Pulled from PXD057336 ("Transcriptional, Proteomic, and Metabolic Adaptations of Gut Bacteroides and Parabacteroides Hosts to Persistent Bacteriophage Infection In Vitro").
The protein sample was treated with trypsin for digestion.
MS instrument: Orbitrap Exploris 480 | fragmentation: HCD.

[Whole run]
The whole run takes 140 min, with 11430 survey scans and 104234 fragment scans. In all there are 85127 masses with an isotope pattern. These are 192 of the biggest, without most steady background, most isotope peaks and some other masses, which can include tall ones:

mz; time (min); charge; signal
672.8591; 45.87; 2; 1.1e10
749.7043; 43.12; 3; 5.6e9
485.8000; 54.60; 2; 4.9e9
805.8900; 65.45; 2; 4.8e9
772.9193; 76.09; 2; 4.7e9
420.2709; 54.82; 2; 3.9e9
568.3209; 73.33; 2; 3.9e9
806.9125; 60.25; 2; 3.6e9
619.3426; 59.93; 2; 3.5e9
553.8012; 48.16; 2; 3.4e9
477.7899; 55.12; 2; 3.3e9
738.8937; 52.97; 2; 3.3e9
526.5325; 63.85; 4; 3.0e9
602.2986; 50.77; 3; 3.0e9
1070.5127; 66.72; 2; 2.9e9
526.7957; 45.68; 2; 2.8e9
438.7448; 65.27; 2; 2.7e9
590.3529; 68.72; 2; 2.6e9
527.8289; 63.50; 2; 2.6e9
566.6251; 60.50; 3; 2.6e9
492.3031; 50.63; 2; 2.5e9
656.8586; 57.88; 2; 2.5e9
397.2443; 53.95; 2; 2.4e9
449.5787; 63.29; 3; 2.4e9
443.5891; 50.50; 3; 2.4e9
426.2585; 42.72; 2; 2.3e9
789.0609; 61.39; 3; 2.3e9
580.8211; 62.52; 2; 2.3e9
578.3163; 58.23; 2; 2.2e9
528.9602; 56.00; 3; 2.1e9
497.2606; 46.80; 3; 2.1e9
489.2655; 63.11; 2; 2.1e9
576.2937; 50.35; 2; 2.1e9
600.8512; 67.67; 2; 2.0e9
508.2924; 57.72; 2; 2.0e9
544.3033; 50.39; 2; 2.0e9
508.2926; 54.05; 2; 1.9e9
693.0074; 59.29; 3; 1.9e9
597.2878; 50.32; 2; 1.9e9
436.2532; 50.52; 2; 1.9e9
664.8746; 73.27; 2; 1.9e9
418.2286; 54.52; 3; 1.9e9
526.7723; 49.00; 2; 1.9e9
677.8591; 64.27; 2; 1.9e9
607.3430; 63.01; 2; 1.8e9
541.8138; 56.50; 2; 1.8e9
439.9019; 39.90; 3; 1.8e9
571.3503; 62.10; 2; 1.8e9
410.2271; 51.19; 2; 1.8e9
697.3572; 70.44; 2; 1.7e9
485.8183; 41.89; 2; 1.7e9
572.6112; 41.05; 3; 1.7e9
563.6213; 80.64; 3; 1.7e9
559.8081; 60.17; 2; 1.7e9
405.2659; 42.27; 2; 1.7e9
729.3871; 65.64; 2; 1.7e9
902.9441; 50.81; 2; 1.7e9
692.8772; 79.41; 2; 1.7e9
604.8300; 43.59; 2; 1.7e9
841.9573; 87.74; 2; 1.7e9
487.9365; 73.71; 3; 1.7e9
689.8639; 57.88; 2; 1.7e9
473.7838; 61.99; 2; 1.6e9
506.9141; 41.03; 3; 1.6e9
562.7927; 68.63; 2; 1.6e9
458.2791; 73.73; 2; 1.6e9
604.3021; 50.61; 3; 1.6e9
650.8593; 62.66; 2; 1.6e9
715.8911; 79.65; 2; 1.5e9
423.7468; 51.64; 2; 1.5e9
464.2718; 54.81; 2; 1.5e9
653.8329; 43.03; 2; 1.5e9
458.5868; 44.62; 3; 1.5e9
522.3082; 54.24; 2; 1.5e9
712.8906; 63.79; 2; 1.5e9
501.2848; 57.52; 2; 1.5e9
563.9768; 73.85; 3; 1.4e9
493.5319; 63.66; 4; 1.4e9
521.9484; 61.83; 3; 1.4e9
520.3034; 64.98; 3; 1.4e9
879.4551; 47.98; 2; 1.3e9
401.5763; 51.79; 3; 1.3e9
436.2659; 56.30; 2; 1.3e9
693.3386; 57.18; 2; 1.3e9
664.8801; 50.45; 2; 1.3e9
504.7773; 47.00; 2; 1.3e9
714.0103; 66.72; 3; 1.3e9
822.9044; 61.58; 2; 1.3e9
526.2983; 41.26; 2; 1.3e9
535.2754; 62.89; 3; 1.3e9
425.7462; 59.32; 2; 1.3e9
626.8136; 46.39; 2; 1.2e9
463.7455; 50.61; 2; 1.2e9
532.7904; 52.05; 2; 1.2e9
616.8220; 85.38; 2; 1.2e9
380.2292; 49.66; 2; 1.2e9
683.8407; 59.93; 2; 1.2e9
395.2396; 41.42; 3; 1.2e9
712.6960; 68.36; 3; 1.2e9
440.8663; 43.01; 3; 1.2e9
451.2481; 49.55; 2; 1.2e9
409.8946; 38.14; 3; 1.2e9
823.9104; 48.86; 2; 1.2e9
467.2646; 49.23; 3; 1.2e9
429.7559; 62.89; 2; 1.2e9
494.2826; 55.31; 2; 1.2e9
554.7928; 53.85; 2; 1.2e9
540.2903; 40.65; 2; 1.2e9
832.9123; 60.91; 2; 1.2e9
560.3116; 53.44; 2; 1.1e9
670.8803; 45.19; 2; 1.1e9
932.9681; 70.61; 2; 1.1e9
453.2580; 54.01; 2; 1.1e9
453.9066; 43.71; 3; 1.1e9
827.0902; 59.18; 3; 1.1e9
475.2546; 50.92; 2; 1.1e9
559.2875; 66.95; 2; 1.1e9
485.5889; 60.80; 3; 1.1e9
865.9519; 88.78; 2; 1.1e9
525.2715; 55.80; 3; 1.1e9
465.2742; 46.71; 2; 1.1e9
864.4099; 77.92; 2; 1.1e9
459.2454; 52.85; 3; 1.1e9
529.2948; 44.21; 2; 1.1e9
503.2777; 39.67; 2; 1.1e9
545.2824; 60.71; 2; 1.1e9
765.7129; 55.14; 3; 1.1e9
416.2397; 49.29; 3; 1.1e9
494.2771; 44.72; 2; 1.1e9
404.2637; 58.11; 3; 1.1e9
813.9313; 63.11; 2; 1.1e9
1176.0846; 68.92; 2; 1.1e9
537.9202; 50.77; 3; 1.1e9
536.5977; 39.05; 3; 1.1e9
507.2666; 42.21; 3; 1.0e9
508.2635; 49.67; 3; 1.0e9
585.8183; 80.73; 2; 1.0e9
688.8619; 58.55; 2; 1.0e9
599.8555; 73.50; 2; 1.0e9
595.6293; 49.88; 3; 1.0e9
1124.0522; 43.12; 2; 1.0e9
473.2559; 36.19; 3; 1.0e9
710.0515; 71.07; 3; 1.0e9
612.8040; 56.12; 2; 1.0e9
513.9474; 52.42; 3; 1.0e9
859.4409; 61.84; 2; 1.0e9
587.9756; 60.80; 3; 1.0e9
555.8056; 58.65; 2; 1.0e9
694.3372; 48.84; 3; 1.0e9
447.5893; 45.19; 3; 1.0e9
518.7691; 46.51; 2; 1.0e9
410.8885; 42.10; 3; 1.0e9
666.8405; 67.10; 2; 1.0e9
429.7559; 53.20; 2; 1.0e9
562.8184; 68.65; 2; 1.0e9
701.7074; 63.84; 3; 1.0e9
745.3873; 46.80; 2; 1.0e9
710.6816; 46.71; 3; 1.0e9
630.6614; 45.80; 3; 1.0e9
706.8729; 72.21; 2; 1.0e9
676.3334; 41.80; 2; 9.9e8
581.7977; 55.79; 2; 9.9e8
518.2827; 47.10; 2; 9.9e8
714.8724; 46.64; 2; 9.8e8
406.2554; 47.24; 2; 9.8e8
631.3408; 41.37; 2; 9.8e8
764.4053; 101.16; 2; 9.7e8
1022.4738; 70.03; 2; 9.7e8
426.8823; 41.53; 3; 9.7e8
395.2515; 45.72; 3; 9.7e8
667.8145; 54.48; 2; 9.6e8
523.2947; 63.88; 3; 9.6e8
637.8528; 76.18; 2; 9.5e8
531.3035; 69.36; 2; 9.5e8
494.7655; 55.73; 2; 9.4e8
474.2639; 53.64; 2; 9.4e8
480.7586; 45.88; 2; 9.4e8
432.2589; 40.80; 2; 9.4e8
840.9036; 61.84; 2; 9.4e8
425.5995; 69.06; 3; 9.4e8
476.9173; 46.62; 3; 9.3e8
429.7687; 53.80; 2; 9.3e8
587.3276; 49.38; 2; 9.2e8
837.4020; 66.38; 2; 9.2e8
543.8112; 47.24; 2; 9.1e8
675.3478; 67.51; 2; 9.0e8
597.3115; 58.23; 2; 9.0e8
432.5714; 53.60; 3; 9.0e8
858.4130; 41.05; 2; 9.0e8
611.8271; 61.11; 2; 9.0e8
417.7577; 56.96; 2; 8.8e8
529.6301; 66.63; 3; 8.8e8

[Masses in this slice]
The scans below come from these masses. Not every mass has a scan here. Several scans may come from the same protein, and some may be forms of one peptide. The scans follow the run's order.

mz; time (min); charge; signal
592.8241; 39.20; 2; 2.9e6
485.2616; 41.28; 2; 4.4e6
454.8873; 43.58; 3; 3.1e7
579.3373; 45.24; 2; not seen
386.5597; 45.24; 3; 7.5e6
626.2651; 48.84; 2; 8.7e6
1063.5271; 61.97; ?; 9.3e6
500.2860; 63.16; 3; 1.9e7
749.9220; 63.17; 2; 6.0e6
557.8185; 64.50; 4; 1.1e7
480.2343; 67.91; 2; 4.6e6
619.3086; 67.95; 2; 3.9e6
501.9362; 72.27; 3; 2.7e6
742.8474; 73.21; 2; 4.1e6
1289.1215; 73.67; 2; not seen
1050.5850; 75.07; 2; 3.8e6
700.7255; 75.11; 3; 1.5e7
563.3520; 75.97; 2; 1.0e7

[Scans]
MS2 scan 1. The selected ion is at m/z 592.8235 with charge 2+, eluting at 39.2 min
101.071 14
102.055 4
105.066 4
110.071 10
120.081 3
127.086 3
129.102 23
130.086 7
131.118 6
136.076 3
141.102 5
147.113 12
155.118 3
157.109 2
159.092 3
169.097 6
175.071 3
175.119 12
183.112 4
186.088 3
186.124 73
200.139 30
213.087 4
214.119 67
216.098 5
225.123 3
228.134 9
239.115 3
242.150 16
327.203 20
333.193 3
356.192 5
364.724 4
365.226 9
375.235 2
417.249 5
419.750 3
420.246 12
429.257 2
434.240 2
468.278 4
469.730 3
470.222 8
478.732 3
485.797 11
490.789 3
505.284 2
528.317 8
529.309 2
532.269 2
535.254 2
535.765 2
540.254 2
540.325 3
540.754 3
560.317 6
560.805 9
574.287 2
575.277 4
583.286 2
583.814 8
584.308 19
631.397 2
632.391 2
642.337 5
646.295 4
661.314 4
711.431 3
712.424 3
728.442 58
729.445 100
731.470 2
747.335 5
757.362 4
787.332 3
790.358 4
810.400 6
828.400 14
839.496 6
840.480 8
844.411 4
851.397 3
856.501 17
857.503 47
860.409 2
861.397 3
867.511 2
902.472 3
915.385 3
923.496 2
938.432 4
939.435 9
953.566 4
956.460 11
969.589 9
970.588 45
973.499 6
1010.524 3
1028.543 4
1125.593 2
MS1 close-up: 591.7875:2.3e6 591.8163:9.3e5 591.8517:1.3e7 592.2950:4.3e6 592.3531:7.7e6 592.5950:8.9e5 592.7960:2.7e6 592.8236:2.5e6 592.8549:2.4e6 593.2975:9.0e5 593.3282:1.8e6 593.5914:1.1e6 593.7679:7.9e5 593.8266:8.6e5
Top candidate: RALPENELSR (confidence 90%)
Protein: Dihydrofolate synthase/folylpolyglutamate synthase (fgs, A0A6N2W8H6, Bacteroides intestinalis)
Assigned peaks:
| m/z | ion |
|---|---|
| 102.055 | E immonium |
| 157.109 | y1-H2O |
| 175.119 | y1 |
| 375.235 | y3 |
| 583.814 | p-H2O++ |
| 584.308 | p-NH3++ |
| 810.400 | b7 |
| 844.411 | y7 |
| 923.496 | b8 |
| 1010.524 | b9 |
| 1028.543 | y9 |
Probably co-isolated: NLQADHATWK (2+), giving y1 147.113, b2 228.134, y2 333.193, b3 356.192, y3 434.240, y5 642.337, y6 757.362, y7 828.400, b8 851.397, y8 956.460

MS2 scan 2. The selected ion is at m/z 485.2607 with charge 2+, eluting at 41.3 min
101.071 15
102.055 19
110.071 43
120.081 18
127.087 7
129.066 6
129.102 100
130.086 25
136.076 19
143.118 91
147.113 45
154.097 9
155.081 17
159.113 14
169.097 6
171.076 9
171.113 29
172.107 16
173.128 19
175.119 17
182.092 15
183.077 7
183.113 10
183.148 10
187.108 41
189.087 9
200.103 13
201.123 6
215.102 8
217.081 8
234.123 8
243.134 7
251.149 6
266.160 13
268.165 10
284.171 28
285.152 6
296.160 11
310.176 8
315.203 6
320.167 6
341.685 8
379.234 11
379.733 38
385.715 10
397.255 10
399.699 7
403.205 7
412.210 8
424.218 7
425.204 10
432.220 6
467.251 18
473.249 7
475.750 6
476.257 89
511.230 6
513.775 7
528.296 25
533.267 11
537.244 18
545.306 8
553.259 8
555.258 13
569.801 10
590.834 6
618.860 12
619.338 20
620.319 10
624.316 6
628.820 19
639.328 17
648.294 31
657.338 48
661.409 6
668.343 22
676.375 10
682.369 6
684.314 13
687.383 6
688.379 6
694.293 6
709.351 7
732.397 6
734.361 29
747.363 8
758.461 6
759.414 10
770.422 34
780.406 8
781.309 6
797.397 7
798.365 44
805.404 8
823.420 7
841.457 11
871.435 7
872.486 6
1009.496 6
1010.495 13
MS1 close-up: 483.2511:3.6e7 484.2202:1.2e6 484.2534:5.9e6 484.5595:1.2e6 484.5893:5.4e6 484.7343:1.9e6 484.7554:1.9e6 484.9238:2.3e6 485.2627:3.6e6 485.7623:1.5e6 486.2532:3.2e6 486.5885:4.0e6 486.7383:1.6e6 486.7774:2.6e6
Top candidate: QAIEMLHK (confidence 99%)
Protein: Histidinol-phosphate aminotransferase (hisC, A0A414LLN9, Bacteroides intestinalis)
Assigned peaks:
| m/z | ion |
|---|---|
| 101.071 | a1 |
| 102.055 | E immonium |
| 110.071 | H immonium |
| 129.102 | y1-H2O |
| 130.086 | y1-NH3 |
| 147.113 | y1 |
| 172.107 | a2 |
| 182.092 | b2-H2O |
| 183.077 | b2-NH3 |
| 200.103 | b2 |
| 266.160 | y2-H2O |
| 284.171 | y2 |
| 296.160 | b3-NH3 |
| 320.167 | y5-H2O++ |
| 385.715 | y6++ |
| 397.255 | y3 |
| 403.205 | b7-H2O++ |
| 412.210 | b7++ |
| 424.218 | b4-H2O |
| 425.204 | b4-NH3 |
| 476.257 | p-H2O++ |
| 511.230 | EMLH internal |
| 528.296 | y4 |
| 555.258 | b5-H2O |
| 639.328 | y5-H2O |
| 657.338 | y5 |
| 668.343 | b6-H2O |
| 770.422 | y6 |
| 805.404 | b7-H2O |
| 823.420 | b7 |
| 841.457 | y7 |

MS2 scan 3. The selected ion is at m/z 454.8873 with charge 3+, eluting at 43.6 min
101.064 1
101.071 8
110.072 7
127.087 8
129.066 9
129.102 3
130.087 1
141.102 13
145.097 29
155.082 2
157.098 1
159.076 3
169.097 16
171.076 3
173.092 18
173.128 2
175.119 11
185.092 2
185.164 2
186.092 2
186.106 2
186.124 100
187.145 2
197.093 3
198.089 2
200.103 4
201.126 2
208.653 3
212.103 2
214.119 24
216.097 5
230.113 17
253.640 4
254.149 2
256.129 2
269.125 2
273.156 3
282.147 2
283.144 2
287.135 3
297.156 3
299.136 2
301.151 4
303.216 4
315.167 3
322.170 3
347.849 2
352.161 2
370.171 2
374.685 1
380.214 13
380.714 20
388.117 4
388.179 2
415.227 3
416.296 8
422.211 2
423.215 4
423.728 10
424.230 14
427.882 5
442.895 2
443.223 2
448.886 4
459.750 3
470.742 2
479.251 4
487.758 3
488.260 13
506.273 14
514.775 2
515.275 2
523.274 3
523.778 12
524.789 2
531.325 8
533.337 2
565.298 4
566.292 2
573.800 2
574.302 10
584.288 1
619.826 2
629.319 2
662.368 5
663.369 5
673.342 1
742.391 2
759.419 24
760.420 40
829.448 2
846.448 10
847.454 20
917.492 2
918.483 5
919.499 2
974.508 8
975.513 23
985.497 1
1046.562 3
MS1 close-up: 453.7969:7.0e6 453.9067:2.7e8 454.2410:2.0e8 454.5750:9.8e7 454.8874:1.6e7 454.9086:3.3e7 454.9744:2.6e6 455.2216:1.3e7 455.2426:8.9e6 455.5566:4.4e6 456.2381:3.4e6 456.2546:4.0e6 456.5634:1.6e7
Top candidate: NEGSQSPFPIMR (confidence 90%)
Protein: Glycosyltransferase (B5E52_09195, A0A1Y4VN24, Bacteroides xylanisolvens)
Assigned peaks:
| m/z | ion |
|---|---|
| 101.071 | Q immonium |
| 175.119 | y1 |
| 216.097 | a2 |
| 380.714 | y6++ |
| 415.227 | y7-H2O++ |
| 424.230 | y7++ |
| 448.886 | p-H2O+++ |
| 479.251 | y8-H2O++ |
| 488.260 | y8++ |
| 663.369 | y5 |
| 760.420 | y6 |
| 829.448 | y7-H2O |
| 847.454 | y7 |
| 975.513 | y8 |
Probably co-isolated: NVTAGASPMDIKR (3+), giving b2 214.119, y2 303.216, b3 315.167, y4 531.325, y5 662.368, y6 759.419, y7 846.448, y8 917.492, y9 974.508

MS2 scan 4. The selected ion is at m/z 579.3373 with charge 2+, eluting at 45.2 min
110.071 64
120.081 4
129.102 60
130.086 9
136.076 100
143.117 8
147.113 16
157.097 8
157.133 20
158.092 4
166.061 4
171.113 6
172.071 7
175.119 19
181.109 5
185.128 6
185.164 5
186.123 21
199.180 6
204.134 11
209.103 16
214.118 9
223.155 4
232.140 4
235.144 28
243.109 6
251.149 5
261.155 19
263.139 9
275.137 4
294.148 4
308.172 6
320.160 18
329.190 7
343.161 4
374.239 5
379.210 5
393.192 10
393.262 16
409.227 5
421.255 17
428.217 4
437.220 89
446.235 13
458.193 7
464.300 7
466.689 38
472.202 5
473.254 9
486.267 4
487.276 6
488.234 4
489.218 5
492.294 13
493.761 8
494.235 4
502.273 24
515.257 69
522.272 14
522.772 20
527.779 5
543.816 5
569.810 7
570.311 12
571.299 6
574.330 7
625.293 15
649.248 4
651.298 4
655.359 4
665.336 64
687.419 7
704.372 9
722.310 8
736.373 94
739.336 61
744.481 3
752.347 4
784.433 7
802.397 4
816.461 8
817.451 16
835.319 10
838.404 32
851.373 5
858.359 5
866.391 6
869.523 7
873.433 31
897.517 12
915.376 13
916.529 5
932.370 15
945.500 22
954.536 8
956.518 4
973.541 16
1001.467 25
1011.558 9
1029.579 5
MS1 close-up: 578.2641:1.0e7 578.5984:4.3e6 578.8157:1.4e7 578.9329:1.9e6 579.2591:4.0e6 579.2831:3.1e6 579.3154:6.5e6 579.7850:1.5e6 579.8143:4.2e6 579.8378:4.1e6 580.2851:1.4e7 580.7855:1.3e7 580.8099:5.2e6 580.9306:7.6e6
Top candidate: AINDRLTIGGK (confidence 90%)
Protein: DUF5723 domain-containing protein (DWX27_15380, A0A415A9G7, Bacteroides intestinalis)
Assigned peaks:
| m/z | ion |
|---|---|
| 129.102 | y1-H2O |
| 130.086 | y1-NH3 |
| 147.113 | y1 |
| 157.133 | a2 |
| 185.128 | b2 |
| 186.123 | y2-H2O |
| 204.134 | y2 |
| 261.155 | y3 |
| 374.239 | y4 |
| 487.276 | y9++ |
| 543.816 | y10++ |
| 784.433 | b7 |
| 869.523 | a8 |
| 897.517 | b8 |
| 954.536 | b9 |
| 956.518 | y9-NH3 |
| 973.541 | y9 |
| 1011.558 | b10 |
Probably co-isolated: LGIHAYGNVGR (2+), giving b2 171.113, y1 175.119, y2 232.140, b4 421.255, b5 492.294, y5 502.273, b6 655.359, y6 665.336, y7 736.373, y8 873.433

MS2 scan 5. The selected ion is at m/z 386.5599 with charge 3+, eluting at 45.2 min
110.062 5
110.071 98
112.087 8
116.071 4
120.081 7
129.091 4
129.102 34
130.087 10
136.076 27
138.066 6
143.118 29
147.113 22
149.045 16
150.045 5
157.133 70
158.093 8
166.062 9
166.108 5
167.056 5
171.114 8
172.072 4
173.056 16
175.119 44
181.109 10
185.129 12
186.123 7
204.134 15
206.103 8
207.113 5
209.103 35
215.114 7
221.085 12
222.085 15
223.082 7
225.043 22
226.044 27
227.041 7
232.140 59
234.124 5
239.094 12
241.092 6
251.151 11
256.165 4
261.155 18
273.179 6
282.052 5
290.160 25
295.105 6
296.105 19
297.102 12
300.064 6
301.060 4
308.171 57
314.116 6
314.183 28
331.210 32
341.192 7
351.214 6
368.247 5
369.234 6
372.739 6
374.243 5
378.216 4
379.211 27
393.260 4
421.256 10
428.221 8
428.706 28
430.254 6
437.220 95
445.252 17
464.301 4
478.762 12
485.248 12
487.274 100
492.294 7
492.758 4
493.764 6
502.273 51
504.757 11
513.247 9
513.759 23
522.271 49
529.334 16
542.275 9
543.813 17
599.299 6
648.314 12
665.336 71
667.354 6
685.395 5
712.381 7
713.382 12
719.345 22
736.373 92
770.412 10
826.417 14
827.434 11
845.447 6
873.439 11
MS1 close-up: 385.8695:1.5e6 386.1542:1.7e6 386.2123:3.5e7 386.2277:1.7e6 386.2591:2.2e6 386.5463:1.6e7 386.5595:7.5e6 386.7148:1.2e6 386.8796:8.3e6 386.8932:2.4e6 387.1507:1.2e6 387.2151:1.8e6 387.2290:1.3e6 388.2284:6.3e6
The same neutral mass as scan 4, in a different charge state and at about the same time. Recurring here: that scan's b2, y1, y2, y3, y4, y9++ and y10++.
Top candidate: AINDRLTIGGK (confidence 98%)
Protein: DUF5723 domain-containing protein (DWX27_15380, A0A415A9G7, Bacteroides intestinalis)
Assigned peaks:
| m/z | ion |
|---|---|
| 112.087 | R-NH3 immonium |
| 129.102 | y1-H2O |
| 130.087 | y1-NH3 |
| 147.113 | y1 |
| 157.133 | a2 |
| 185.129 | b2 |
| 186.123 | y2-H2O |
| 204.134 | y2 |
| 261.155 | y3 |
| 372.739 | y7++ |
| 374.243 | y4 |
| 430.254 | y8++ |
| 478.762 | y9-NH3++ |
| 487.274 | y9++ |
| 543.813 | y10++ |
Probably co-isolated: LGIHAYGNVGR (3+), giving b2 171.114, y1 175.119, y2 232.140, y3 331.210, b4 421.256, y4 445.252, b5 492.294, y5 502.273, y6 665.336, b7 712.381, y7 736.373, b8 826.417

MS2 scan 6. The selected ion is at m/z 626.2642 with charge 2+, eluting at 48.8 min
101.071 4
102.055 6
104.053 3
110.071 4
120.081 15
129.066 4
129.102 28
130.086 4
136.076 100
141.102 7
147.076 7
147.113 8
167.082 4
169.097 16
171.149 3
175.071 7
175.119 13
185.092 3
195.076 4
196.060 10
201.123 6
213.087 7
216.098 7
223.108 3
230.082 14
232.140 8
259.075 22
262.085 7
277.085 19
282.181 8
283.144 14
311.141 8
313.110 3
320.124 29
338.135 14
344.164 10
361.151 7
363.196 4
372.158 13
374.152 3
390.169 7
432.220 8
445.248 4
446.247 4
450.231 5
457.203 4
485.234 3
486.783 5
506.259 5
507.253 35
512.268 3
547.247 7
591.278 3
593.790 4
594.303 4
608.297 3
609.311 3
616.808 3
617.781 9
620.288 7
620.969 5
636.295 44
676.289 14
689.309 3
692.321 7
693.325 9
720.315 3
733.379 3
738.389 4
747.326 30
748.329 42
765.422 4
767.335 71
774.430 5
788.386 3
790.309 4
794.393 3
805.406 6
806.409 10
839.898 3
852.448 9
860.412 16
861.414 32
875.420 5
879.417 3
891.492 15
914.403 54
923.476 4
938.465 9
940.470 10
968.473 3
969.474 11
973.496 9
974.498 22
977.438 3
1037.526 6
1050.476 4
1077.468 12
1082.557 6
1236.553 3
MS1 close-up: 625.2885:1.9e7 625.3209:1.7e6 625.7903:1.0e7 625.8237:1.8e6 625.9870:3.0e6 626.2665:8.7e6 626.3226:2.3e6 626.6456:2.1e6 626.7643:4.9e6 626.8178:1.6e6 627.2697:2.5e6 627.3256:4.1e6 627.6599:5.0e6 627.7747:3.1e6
Top candidate: SSYFMEGSSTR (confidence 90%)
Protein: DUF5723 domain-containing protein (DWX27_15380, A0A415A9G7, Bacteroides intestinalis)
Assigned peaks:
| m/z | ion |
|---|---|
| 102.055 | E immonium |
| 104.053 | M immonium |
| 120.081 | F immonium |
| 136.076 | Y immonium |
| 147.076 | a2 |
| 175.071 | b2 |
| 175.119 | y1 |
| 320.124 | b3-H2O |
| 338.135 | b3 |
| 363.196 | y3 |
| 432.220 | y4-H2O |
| 450.231 | y4 |
| 507.253 | y5 |
| 636.295 | y6 |
| 767.335 | y7 |
| 914.403 | y8 |
| 1077.468 | y9 |

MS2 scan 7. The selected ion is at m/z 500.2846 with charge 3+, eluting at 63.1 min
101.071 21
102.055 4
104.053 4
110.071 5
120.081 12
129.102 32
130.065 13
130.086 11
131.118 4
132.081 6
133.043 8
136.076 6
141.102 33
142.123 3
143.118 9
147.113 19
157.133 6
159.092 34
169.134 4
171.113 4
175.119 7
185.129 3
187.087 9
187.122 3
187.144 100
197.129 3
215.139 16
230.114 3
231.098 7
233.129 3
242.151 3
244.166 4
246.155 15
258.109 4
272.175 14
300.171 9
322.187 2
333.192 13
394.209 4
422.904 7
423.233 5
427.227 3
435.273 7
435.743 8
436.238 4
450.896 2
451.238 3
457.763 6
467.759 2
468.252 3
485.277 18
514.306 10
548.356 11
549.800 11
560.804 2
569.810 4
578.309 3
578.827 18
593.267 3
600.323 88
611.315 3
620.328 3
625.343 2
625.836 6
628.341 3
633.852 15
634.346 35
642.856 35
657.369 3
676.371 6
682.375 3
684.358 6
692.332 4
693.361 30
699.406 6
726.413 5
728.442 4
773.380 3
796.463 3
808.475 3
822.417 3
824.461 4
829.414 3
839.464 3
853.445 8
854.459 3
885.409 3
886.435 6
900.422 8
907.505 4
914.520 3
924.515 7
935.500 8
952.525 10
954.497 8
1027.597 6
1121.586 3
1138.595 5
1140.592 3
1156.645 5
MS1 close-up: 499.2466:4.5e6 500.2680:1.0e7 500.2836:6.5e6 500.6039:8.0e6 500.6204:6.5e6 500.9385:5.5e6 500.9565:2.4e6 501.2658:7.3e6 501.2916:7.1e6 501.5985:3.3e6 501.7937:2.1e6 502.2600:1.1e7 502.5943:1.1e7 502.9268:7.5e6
Top candidate: TLQELTRPNIWK (confidence 99%)
Protein: Histidinol-phosphate aminotransferase (hisC, A0A414LLN9, Bacteroides intestinalis)
Assigned peaks:
| m/z | ion |
|---|---|
| 101.071 | Q immonium |
| 102.055 | E immonium |
| 129.102 | y1-H2O |
| 130.086 | y1-NH3 |
| 147.113 | y1 |
| 159.092 | W immonium |
| 187.144 | a2 |
| 197.129 | b2-H2O |
| 215.139 | b2 |
| 333.192 | y2 |
| 457.763 | y7++ |
| 514.306 | y8++ |
| 578.827 | y9++ |
| 633.852 | y10-H2O++ |
| 634.346 | y10-NH3++ |
| 642.856 | y10++ |
| 657.369 | y5 |
| 824.461 | b7-H2O |
| 914.520 | y7 |
| 1027.597 | y8 |
| 1156.645 | y9 |

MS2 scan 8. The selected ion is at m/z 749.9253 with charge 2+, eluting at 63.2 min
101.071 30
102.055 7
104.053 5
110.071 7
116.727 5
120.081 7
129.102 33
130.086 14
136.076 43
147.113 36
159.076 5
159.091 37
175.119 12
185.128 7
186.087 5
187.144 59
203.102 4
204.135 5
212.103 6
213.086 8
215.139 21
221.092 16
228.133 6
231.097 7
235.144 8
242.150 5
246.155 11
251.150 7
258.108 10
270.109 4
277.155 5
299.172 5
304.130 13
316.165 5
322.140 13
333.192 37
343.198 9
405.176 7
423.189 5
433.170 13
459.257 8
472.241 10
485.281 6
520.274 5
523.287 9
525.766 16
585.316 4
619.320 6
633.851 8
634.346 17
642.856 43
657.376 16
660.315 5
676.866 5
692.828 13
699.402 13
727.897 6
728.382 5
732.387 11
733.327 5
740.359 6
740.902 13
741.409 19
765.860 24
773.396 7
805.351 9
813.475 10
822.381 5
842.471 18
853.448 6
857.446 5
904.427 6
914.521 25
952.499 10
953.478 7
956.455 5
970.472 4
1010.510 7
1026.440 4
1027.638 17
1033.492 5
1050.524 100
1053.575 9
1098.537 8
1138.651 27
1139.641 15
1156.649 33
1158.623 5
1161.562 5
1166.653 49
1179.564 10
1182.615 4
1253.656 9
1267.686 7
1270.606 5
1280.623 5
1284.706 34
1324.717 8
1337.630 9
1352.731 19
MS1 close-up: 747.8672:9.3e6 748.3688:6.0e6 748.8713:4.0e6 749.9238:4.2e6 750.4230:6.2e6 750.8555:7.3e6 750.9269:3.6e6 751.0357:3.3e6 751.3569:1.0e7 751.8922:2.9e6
Same neutral mass as scan 7, in a different charge state and at about the same time. Shared peaks include that scan's b2, y1, y2, y5, y7, y9 and y10++.
Top candidate: TLQELTRPNIWK (confidence 99%)
Protein: Histidinol-phosphate aminotransferase (hisC, A0A414LLN9, Bacteroides intestinalis)
Assigned peaks:
| m/z | ion |
|---|---|
| 101.071 | Q immonium |
| 102.055 | E immonium |
| 129.102 | y1-H2O |
| 130.086 | y1-NH3 |
| 147.113 | y1 |
| 159.091 | W immonium |
| 187.144 | a2 |
| 212.103 | PN internal |
| 215.139 | b2 |
| 228.133 | NI internal |
| 242.150 | LQ internal |
| 258.108 | QE internal |
| 316.165 | y2-NH3 |
| 333.192 | y2 |
| 343.198 | b3 |
| 472.241 | b4 |
| 633.851 | y10-H2O++ |
| 634.346 | y10-NH3++ |
| 642.856 | y10++ |
| 657.376 | y5 |
| 676.866 | b11++ |
| 699.402 | y11++ |
| 741.409 | p-NH3++ |
| 813.475 | y6 |
| 842.471 | b7 |
| 914.521 | y7 |
| 1053.575 | b9 |
| 1138.651 | a10 |
| 1156.649 | y9 |
| 1166.653 | b10 |
| 1267.686 | y10-NH3 |
| 1284.706 | y10 |
| 1352.731 | b11 |

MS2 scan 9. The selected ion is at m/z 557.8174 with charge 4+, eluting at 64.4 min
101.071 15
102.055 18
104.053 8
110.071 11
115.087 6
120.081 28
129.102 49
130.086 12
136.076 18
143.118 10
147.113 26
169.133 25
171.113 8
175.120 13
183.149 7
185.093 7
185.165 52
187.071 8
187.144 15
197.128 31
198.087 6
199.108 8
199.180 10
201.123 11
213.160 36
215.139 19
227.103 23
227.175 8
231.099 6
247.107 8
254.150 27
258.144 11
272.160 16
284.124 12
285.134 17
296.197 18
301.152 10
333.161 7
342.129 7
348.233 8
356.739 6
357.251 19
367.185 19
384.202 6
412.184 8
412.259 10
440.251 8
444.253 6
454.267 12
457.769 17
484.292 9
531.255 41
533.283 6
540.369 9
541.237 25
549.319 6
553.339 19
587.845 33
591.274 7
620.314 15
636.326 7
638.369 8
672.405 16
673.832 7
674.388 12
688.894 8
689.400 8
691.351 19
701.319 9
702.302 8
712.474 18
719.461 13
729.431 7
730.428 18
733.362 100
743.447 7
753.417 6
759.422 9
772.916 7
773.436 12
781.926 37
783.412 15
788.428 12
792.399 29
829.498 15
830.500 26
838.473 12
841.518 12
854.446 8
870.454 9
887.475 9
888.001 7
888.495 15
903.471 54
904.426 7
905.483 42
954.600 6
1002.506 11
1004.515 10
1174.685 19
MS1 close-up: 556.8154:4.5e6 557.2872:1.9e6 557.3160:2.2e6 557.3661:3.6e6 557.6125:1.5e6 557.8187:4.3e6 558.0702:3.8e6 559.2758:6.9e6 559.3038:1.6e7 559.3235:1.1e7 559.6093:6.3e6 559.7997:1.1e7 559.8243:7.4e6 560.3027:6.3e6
Top candidate: SGIPVVIGETTPETKPVFTKK (confidence 90%)
Protein: Dihydrofolate synthase/folylpolyglutamate synthase (fgs, A0A6N2W8H6, Bacteroides intestinalis)
Assigned peaks:
| m/z | ion |
|---|---|
| 102.055 | E immonium |
| 120.081 | F immonium |
| 129.102 | y1-H2O |
| 130.086 | y1-NH3 |
| 147.113 | y1 |
| 258.144 | b3 |
| 454.267 | b5 |
| 553.339 | b6 |
| 587.845 | y10++ |
| 638.369 | y11++ |
| 688.894 | y12++ |
| 689.400 | y12++ isotope |
| 753.417 | y13++ |
| 772.916 | y14-H2O++ |
| 781.926 | y14++ |
| 838.473 | y15++ |
| 888.001 | y16++ |
| 888.495 | y16++ isotope |
| 1174.685 | y10 |

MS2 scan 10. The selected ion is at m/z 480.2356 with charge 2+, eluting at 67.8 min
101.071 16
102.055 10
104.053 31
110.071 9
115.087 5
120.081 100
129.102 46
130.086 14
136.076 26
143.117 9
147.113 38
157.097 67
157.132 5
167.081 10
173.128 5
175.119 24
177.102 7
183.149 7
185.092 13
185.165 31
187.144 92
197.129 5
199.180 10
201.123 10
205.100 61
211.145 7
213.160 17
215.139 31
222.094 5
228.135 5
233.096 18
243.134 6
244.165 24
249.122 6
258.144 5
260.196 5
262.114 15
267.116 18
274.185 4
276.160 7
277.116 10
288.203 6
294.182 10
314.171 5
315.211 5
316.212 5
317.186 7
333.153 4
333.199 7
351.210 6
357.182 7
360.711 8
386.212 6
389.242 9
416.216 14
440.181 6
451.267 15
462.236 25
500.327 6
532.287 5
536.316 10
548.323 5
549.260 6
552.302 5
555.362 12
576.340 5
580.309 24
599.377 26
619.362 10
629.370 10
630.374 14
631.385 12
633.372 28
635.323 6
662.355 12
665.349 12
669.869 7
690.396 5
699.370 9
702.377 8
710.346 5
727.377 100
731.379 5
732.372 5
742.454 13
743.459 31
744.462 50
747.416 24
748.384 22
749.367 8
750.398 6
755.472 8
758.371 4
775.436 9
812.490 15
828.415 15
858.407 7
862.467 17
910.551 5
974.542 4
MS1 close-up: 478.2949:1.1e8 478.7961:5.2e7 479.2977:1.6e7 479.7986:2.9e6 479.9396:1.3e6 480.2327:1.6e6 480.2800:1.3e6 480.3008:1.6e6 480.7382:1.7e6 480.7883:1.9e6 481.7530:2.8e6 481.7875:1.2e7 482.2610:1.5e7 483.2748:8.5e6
Top candidate: TMFEYLR (confidence 99%)
Protein: DUF5723 domain-containing protein (DWX27_15380, A0A415A9G7, Bacteroides intestinalis)
Assigned peaks:
| m/z | ion |
|---|---|
| 102.055 | E immonium |
| 104.053 | M immonium |
| 120.081 | F immonium |
| 136.076 | Y immonium |
| 175.119 | y1 |
| 205.100 | a2 |
| 233.096 | b2 |
| 288.203 | y2 |
| 440.181 | FEY internal |
| 451.267 | y3 |
| 580.309 | y4 |
| 710.346 | y5-NH3 |
| 727.377 | y5 |
Probably co-isolated: FGGVPLIEK (2+), giving y1 147.113, y3 389.242, y5 599.377, y7 755.472, y8 812.490

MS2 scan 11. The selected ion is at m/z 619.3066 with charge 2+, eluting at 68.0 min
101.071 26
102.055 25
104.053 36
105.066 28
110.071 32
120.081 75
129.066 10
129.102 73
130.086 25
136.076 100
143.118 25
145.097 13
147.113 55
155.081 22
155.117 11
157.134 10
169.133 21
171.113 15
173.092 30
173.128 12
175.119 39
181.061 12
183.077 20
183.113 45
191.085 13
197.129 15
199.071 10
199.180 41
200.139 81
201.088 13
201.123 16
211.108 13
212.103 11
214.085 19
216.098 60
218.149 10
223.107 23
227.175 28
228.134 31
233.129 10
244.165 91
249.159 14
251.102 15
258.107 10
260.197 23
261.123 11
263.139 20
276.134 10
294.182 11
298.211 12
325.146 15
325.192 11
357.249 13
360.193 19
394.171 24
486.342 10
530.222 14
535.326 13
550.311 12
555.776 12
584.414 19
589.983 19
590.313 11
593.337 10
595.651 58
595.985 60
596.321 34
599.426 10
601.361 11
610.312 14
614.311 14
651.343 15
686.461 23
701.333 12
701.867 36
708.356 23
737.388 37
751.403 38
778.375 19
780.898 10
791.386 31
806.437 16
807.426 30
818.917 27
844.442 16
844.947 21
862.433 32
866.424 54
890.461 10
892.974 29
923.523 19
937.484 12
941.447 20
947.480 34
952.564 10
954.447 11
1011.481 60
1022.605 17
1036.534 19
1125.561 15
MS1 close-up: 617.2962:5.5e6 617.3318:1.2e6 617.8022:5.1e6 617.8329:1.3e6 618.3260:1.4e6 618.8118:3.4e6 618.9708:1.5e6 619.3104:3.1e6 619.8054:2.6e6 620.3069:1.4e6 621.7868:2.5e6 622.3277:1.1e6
Top candidate: EAGLDSEFQLK via the M+1 peak (confidence 90%)
Protein: DUF5723 domain-containing protein (DWX27_15380, A0A415A9G7, Bacteroides intestinalis)
Assigned peaks:
| m/z | ion |
|---|---|
| 101.071 | Q immonium |
| 102.055 | a1 |
| 120.081 | F immonium |
| 129.102 | y1-H2O |
| 130.086 | y1-NH3 |
| 147.113 | y1 |
| 173.092 | a2 |
| 183.077 | b2-H2O |
| 201.088 | b2 |
| 258.107 | b3 |
| 260.197 | y2 |
| 535.326 | y4 |
| 751.403 | y6 |
| 866.424 | y7 |
| 1036.534 | y9 |

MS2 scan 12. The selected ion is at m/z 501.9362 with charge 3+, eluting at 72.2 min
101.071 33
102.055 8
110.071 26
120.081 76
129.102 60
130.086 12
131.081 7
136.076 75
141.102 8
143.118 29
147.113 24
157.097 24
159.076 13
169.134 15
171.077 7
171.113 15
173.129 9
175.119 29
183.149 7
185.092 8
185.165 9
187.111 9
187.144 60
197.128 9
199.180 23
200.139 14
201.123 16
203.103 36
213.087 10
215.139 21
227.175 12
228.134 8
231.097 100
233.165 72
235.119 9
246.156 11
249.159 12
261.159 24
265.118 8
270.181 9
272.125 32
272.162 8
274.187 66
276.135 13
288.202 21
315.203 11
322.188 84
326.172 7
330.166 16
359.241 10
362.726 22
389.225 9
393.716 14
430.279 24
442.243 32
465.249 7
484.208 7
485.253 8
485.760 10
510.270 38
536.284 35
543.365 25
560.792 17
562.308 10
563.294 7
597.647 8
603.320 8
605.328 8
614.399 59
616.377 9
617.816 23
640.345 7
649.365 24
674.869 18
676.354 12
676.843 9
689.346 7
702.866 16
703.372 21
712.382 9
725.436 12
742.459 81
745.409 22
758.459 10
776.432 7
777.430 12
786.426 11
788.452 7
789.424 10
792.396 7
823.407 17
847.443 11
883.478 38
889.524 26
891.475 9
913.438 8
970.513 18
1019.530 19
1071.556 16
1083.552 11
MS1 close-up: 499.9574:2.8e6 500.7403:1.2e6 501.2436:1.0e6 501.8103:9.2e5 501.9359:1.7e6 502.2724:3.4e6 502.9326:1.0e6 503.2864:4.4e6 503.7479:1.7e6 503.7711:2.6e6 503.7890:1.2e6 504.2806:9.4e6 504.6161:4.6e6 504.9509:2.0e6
Top candidate: VGLYTSPHLVDFR (confidence 99%)
Protein: Dihydrofolate synthase/folylpolyglutamate synthase (fgs, A0A6N2W8H6, Bacteroides intestinalis)
Assigned peaks:
| m/z | ion |
|---|---|
| 110.071 | H immonium |
| 120.081 | F immonium |
| 129.102 | a2 |
| 136.076 | Y immonium |
| 157.097 | b2 |
| 175.119 | y1 |
| 270.181 | b3 |
| 322.188 | y2 |
| 393.716 | y6++ |
| 442.243 | y7++ |
| 465.249 | HLVD internal |
| 485.760 | y8++ |
| 536.284 | y4 |
| 603.320 | b6-H2O |
| 617.816 | y10++ |
| 649.365 | y5 |
| 702.866 | y12++ |
| 703.372 | y12++ isotope |
| 786.426 | y6 |
| 883.478 | y7 |
| 970.513 | y8 |
| 1071.556 | y9 |
Probably co-isolated: IFQALAIAR (2+), giving y2 246.156, b2 261.159, y3 359.241, y4 430.279, y5 543.365, y6 614.399, y7 742.459, y8 889.524

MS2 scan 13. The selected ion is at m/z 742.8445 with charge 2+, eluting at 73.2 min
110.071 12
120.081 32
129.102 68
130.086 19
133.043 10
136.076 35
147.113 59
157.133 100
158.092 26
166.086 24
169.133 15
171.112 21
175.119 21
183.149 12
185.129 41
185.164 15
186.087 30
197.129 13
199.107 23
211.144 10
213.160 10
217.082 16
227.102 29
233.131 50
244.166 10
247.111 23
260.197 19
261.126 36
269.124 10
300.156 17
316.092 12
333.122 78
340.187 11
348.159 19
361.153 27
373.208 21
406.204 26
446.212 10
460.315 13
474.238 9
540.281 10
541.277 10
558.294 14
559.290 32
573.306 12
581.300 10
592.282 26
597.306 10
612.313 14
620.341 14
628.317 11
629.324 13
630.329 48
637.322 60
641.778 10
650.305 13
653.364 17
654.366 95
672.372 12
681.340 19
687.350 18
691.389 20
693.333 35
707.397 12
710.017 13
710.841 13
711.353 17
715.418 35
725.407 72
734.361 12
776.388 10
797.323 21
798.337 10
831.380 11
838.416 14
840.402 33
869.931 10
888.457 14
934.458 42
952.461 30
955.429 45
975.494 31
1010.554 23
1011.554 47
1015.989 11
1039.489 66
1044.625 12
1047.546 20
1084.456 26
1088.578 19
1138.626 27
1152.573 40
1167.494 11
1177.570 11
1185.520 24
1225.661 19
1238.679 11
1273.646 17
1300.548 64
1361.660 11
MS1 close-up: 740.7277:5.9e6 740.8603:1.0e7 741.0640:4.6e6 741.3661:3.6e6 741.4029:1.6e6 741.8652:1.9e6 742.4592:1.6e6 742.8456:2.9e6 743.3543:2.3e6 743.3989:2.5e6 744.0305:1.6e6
Top candidate: AIDTEDFTWGSSR (confidence 90%)
Protein: DUF5723 domain-containing protein (DWX27_15380, A0A415A9G7, Bacteroides intestinalis)
Assigned peaks:
| m/z | ion |
|---|---|
| 120.081 | F immonium |
| 157.133 | a2 |
| 158.092 | y1-NH3 |
| 175.119 | y1 |
| 185.129 | b2 |
| 300.156 | b3 |
| 406.204 | y4 |
| 592.282 | y5 |
| 641.778 | y11-H2O++ |
| 693.333 | y6 |
| 840.402 | y7 |
| 955.429 | y8 |
| 1185.520 | y10 |
| 1300.548 | y11 |

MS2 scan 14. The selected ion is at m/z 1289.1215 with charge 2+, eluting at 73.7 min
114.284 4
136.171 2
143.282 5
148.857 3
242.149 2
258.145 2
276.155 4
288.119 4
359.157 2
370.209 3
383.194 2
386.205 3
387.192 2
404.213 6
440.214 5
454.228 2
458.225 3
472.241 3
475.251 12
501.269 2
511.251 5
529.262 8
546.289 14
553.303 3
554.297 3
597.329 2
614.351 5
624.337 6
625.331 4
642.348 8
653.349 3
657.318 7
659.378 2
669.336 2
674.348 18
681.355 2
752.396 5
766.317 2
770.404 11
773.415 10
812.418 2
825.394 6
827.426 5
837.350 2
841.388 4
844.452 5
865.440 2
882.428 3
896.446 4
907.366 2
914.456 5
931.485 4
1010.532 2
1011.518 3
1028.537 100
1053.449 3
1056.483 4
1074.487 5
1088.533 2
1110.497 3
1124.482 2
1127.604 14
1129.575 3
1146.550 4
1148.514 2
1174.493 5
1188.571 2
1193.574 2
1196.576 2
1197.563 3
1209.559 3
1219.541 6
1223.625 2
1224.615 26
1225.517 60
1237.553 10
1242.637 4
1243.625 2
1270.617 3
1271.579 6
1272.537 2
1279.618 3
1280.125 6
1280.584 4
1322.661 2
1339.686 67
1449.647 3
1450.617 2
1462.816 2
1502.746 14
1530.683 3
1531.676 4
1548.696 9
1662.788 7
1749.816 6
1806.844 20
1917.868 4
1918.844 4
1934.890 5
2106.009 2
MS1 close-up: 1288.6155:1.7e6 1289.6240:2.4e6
Top candidate: LASEAGLQGSC[Carbamidomethyl]YPDVPSAVQAAQEK via the M+1 peak (confidence 99%)
Protein: Dihydrofolate synthase/folylpolyglutamate synthase (fgs, A0A6N2W8H6, Bacteroides intestinalis)
Assigned peaks:
| m/z | ion |
|---|---|
| 242.149 | LQ internal |
| 258.145 | y2-H2O |
| 276.155 | y2 |
| 288.119 | ASE internal |
| 359.157 | ASEA internal |
| 370.209 | AGLQ internal |
| 383.194 | b4-H2O |
| 386.205 | y3-H2O |
| 387.192 | y3-NH3 |
| 404.213 | y3 |
| 454.228 | b5-H2O |
| 458.225 | y4-NH3 |
| 472.241 | b5 |
| 475.251 | y4 |
| 501.269 | a6 |
| 511.251 | b6-H2O |
| 529.262 | b6 |
| 546.289 | y5 |
| 554.297 | PSAVQA internal |
| 614.351 | a7 |
| 624.337 | b7-H2O |
| 642.348 | b7 |
| 657.318 | y6-NH3 |
| 674.348 | y6 |
| 752.396 | b8-H2O |
| 770.404 | b8 |
| 773.415 | y7 |
| 827.426 | b9 |
| 844.452 | y8 |
| 896.446 | b10-H2O |
| 914.456 | b10 |
| 931.485 | y9 |
| 1010.532 | y10-H2O |
| 1011.518 | y10-NH3 |
| 1028.537 | y10 |
| 1056.483 | b11-H2O |
| 1074.487 | b11 |
| 1088.533 | y21++ |
| 1127.604 | y11 |
| 1209.559 | a12 |
| 1219.541 | b12-H2O |
| 1224.615 | y12-H2O |
| 1237.553 | b12 |
| 1242.637 | y12 |
| 1279.618 | p-H2O++ |
| 1280.125 | p-H2O++ isotope |
| 1322.661 | y13-NH3 |
| 1339.686 | y13 |
| 1449.647 | b14 |
| 1502.746 | y14 |
| 1530.683 | b15-H2O |
| 1531.676 | b15-NH3 |
| 1548.696 | b15 |
| 1662.788 | y15 |
| 1749.816 | y16 |
| 1806.844 | y17 |
| 1917.868 | y18-NH3 |
| 1934.890 | y18 |

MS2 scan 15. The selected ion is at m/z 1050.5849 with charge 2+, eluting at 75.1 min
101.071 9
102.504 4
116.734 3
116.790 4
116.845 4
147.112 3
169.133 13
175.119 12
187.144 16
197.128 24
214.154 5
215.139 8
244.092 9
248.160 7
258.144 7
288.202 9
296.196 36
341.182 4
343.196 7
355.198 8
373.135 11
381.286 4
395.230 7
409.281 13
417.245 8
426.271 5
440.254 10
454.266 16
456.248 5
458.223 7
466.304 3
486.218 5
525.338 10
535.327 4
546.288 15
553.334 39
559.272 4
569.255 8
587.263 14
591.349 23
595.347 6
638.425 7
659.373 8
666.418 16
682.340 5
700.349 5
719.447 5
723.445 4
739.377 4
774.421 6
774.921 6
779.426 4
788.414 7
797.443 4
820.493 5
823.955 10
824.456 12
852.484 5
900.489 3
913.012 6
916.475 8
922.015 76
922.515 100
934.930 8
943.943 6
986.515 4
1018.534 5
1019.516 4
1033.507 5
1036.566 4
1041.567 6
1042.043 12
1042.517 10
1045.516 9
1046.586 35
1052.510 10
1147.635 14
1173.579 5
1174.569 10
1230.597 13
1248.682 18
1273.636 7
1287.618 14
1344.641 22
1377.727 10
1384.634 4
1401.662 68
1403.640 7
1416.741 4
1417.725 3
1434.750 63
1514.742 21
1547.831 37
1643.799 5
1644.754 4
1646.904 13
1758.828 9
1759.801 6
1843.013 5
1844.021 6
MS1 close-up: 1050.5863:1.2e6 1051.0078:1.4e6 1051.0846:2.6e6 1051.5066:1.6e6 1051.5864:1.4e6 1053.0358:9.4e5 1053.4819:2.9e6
Against scan 9, the neutral mass is about 128.09 Da lighter. Recurring here: scan 9's b3, b5, b6 and y1. Moved by the same mass, divided by the ion's charge: scan 9's y10 to 1046.586 (y9 here), y15++ to 774.421 (y14++ here), y16++ to 823.955 (y15++ here).
Top candidate: SGIPVVIGETTPETKPVFTK (confidence 99%)
Protein: Dihydrofolate synthase/folylpolyglutamate synthase (fgs, A0A6N2W8H6, Bacteroides intestinalis)
Assigned peaks:
| m/z | ion |
|---|---|
| 147.112 | y1 |
| 248.160 | y2 |
| 258.144 | b3 |
| 296.196 | PVV internal |
| 355.198 | b4 |
| 395.230 | y3 |
| 409.281 | IPVV internal |
| 426.271 | a5 |
| 454.266 | b5 |
| 456.248 | PETK internal |
| 466.304 | PVVIG internal |
| 525.338 | a6 |
| 535.327 | b6-H2O |
| 553.334 | b6 |
| 591.349 | y5 |
| 595.347 | PVVIGE internal |
| 638.425 | a7 |
| 666.418 | b7 |
| 719.447 | y6 |
| 723.445 | b8 |
| 774.421 | y14++ |
| 774.921 | y14++ isotope |
| 820.493 | y7 |
| 823.955 | y15++ |
| 824.456 | y15++ isotope |
| 852.484 | b9 |
| 913.012 | y17-H2O++ |
| 922.015 | y17++ |
| 922.515 | y17++ isotope |
| 1036.566 | b11-H2O |
| 1041.567 | p-H2O++ |
| 1046.586 | y9 |
| 1147.635 | y10 |
| 1248.682 | y11 |
| 1377.727 | y12 |
| 1416.741 | y13-H2O |
| 1417.725 | y13-NH3 |
| 1434.750 | y13 |
| 1547.831 | y14 |
| 1646.904 | y15 |
| 1843.013 | y17 |
| 1844.021 | y17 isotope |
Probably co-isolated: TIQDELGGGGQEQEIEELR (2+), giving y1 175.119, b2 215.139, y2 288.202, b3 343.196, y3 417.245, b4 458.223, y4 546.288, b5 587.263, y5 659.373, b6 700.349, y6 788.414, y7 916.475, y8 1045.516, y9 1173.579, y10 1230.597, y11 1287.618, y12 1344.641, y13 1401.662, y14 1514.742

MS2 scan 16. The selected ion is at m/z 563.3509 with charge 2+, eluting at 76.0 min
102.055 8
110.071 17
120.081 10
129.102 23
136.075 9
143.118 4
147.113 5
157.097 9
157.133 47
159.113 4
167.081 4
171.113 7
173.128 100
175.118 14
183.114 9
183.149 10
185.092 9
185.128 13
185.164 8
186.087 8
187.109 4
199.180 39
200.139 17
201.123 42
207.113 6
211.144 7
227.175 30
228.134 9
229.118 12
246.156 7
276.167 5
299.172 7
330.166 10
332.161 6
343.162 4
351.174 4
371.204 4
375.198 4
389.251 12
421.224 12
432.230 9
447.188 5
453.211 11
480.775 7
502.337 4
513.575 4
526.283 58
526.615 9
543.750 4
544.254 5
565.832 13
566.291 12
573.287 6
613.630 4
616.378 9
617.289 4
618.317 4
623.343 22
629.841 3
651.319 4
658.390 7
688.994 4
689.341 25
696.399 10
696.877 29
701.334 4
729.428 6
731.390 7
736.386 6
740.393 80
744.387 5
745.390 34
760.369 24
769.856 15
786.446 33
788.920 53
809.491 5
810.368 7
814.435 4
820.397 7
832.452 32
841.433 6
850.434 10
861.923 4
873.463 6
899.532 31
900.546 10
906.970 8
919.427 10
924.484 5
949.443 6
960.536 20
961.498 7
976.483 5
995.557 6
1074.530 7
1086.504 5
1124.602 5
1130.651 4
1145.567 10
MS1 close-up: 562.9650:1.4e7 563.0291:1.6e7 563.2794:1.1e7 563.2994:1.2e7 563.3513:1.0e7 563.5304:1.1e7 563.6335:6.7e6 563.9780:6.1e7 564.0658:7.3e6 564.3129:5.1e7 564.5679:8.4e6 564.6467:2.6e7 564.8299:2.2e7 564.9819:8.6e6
Top candidate: LLLGAGNLNLK (confidence 65%)
Protein: DUF5723 domain-containing protein (DWX27_15380, A0A415A9G7, Bacteroides intestinalis), if the peptide is right
Assigned peaks:
| m/z | ion |
|---|---|
| 129.102 | y1-H2O |
| 147.113 | y1 |
| 199.180 | a2 |
| 227.175 | b2 |
| 658.390 | y6 |
| 729.428 | y7 |
| 786.446 | y8 |
| 899.532 | y9 |
Probably co-isolated: SLEVIANSLAGFNHSK (3+), giving b2 201.123, b3 330.166, y3 371.204, y6 689.341, y7 760.369, b8 814.435, y8 873.463, y10 1074.530, y11 1145.567

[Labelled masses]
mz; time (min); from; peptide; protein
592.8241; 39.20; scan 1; RALPENELSR; fgs
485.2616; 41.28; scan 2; QAIEMLHK; hisC
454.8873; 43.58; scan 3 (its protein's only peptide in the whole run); NEGSQSPFPIMR; Glycosyltransferase (A0A1Y4VN24) (rests on one peptide)
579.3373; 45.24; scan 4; AINDRLTIGGK; DUF5723 domain-containing protein (A0A415A9G7)
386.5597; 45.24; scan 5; AINDRLTIGGK; DUF5723 domain-containing protein (A0A415A9G7)
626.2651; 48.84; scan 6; SSYFMEGSSTR; DUF5723 domain-containing protein (A0A415A9G7)
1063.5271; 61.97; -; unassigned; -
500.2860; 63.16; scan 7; TLQELTRPNIWK; hisC
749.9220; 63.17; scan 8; TLQELTRPNIWK; hisC
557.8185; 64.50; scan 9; SGIPVVIGETTPETKPVFTKK; fgs
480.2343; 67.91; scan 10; TMFEYLR; DUF5723 domain-containing protein (A0A415A9G7)
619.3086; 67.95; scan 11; EAGLDSEFQLK via the M+1 peak; DUF5723 domain-containing protein (A0A415A9G7)
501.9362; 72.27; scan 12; VGLYTSPHLVDFR; fgs
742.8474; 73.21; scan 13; AIDTEDFTWGSSR; DUF5723 domain-containing protein (A0A415A9G7)
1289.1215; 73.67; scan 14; LASEAGLQGSC[Carbamidomethyl]YPDVPSAVQAAQEK via the M+1 peak; fgs
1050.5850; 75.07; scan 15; SGIPVVIGETTPETKPVFTK; fgs
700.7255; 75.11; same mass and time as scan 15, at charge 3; SGIPVVIGETTPETKPVFTK; fgs
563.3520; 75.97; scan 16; LLLGAGNLNLK (uncertain); DUF5723 domain-containing protein (A0A415A9G7), if the peptide is right

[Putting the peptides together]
- Scans 1, 9, 12, 14 and 15: 5 peptides of Dihydrofolate synthase/folylpolyglutamate synthase (fgs, A0A6N2W8H6, Bacteroides intestinalis). These scans cover residues 75-87, 191-211 and 354-388 of its 417 residues.
- Scans 2, 7 and 8: 2 peptides of Histidinol-phosphate aminotransferase (hisC, A0A414LLN9, Bacteroides intestinalis). These scans cover residues 3-14 and 244-251 of its 346 residues.
- Scans 4, 5, 6, 10, 11 and 13: 5 peptides of DUF5723 domain-containing protein (DWX27_15380, A0A415A9G7, Bacteroides intestinalis). These scans cover residues 26-36, 135-154, 178-188 and 211-221 of its 435 residues. Scan 16 may belong here too.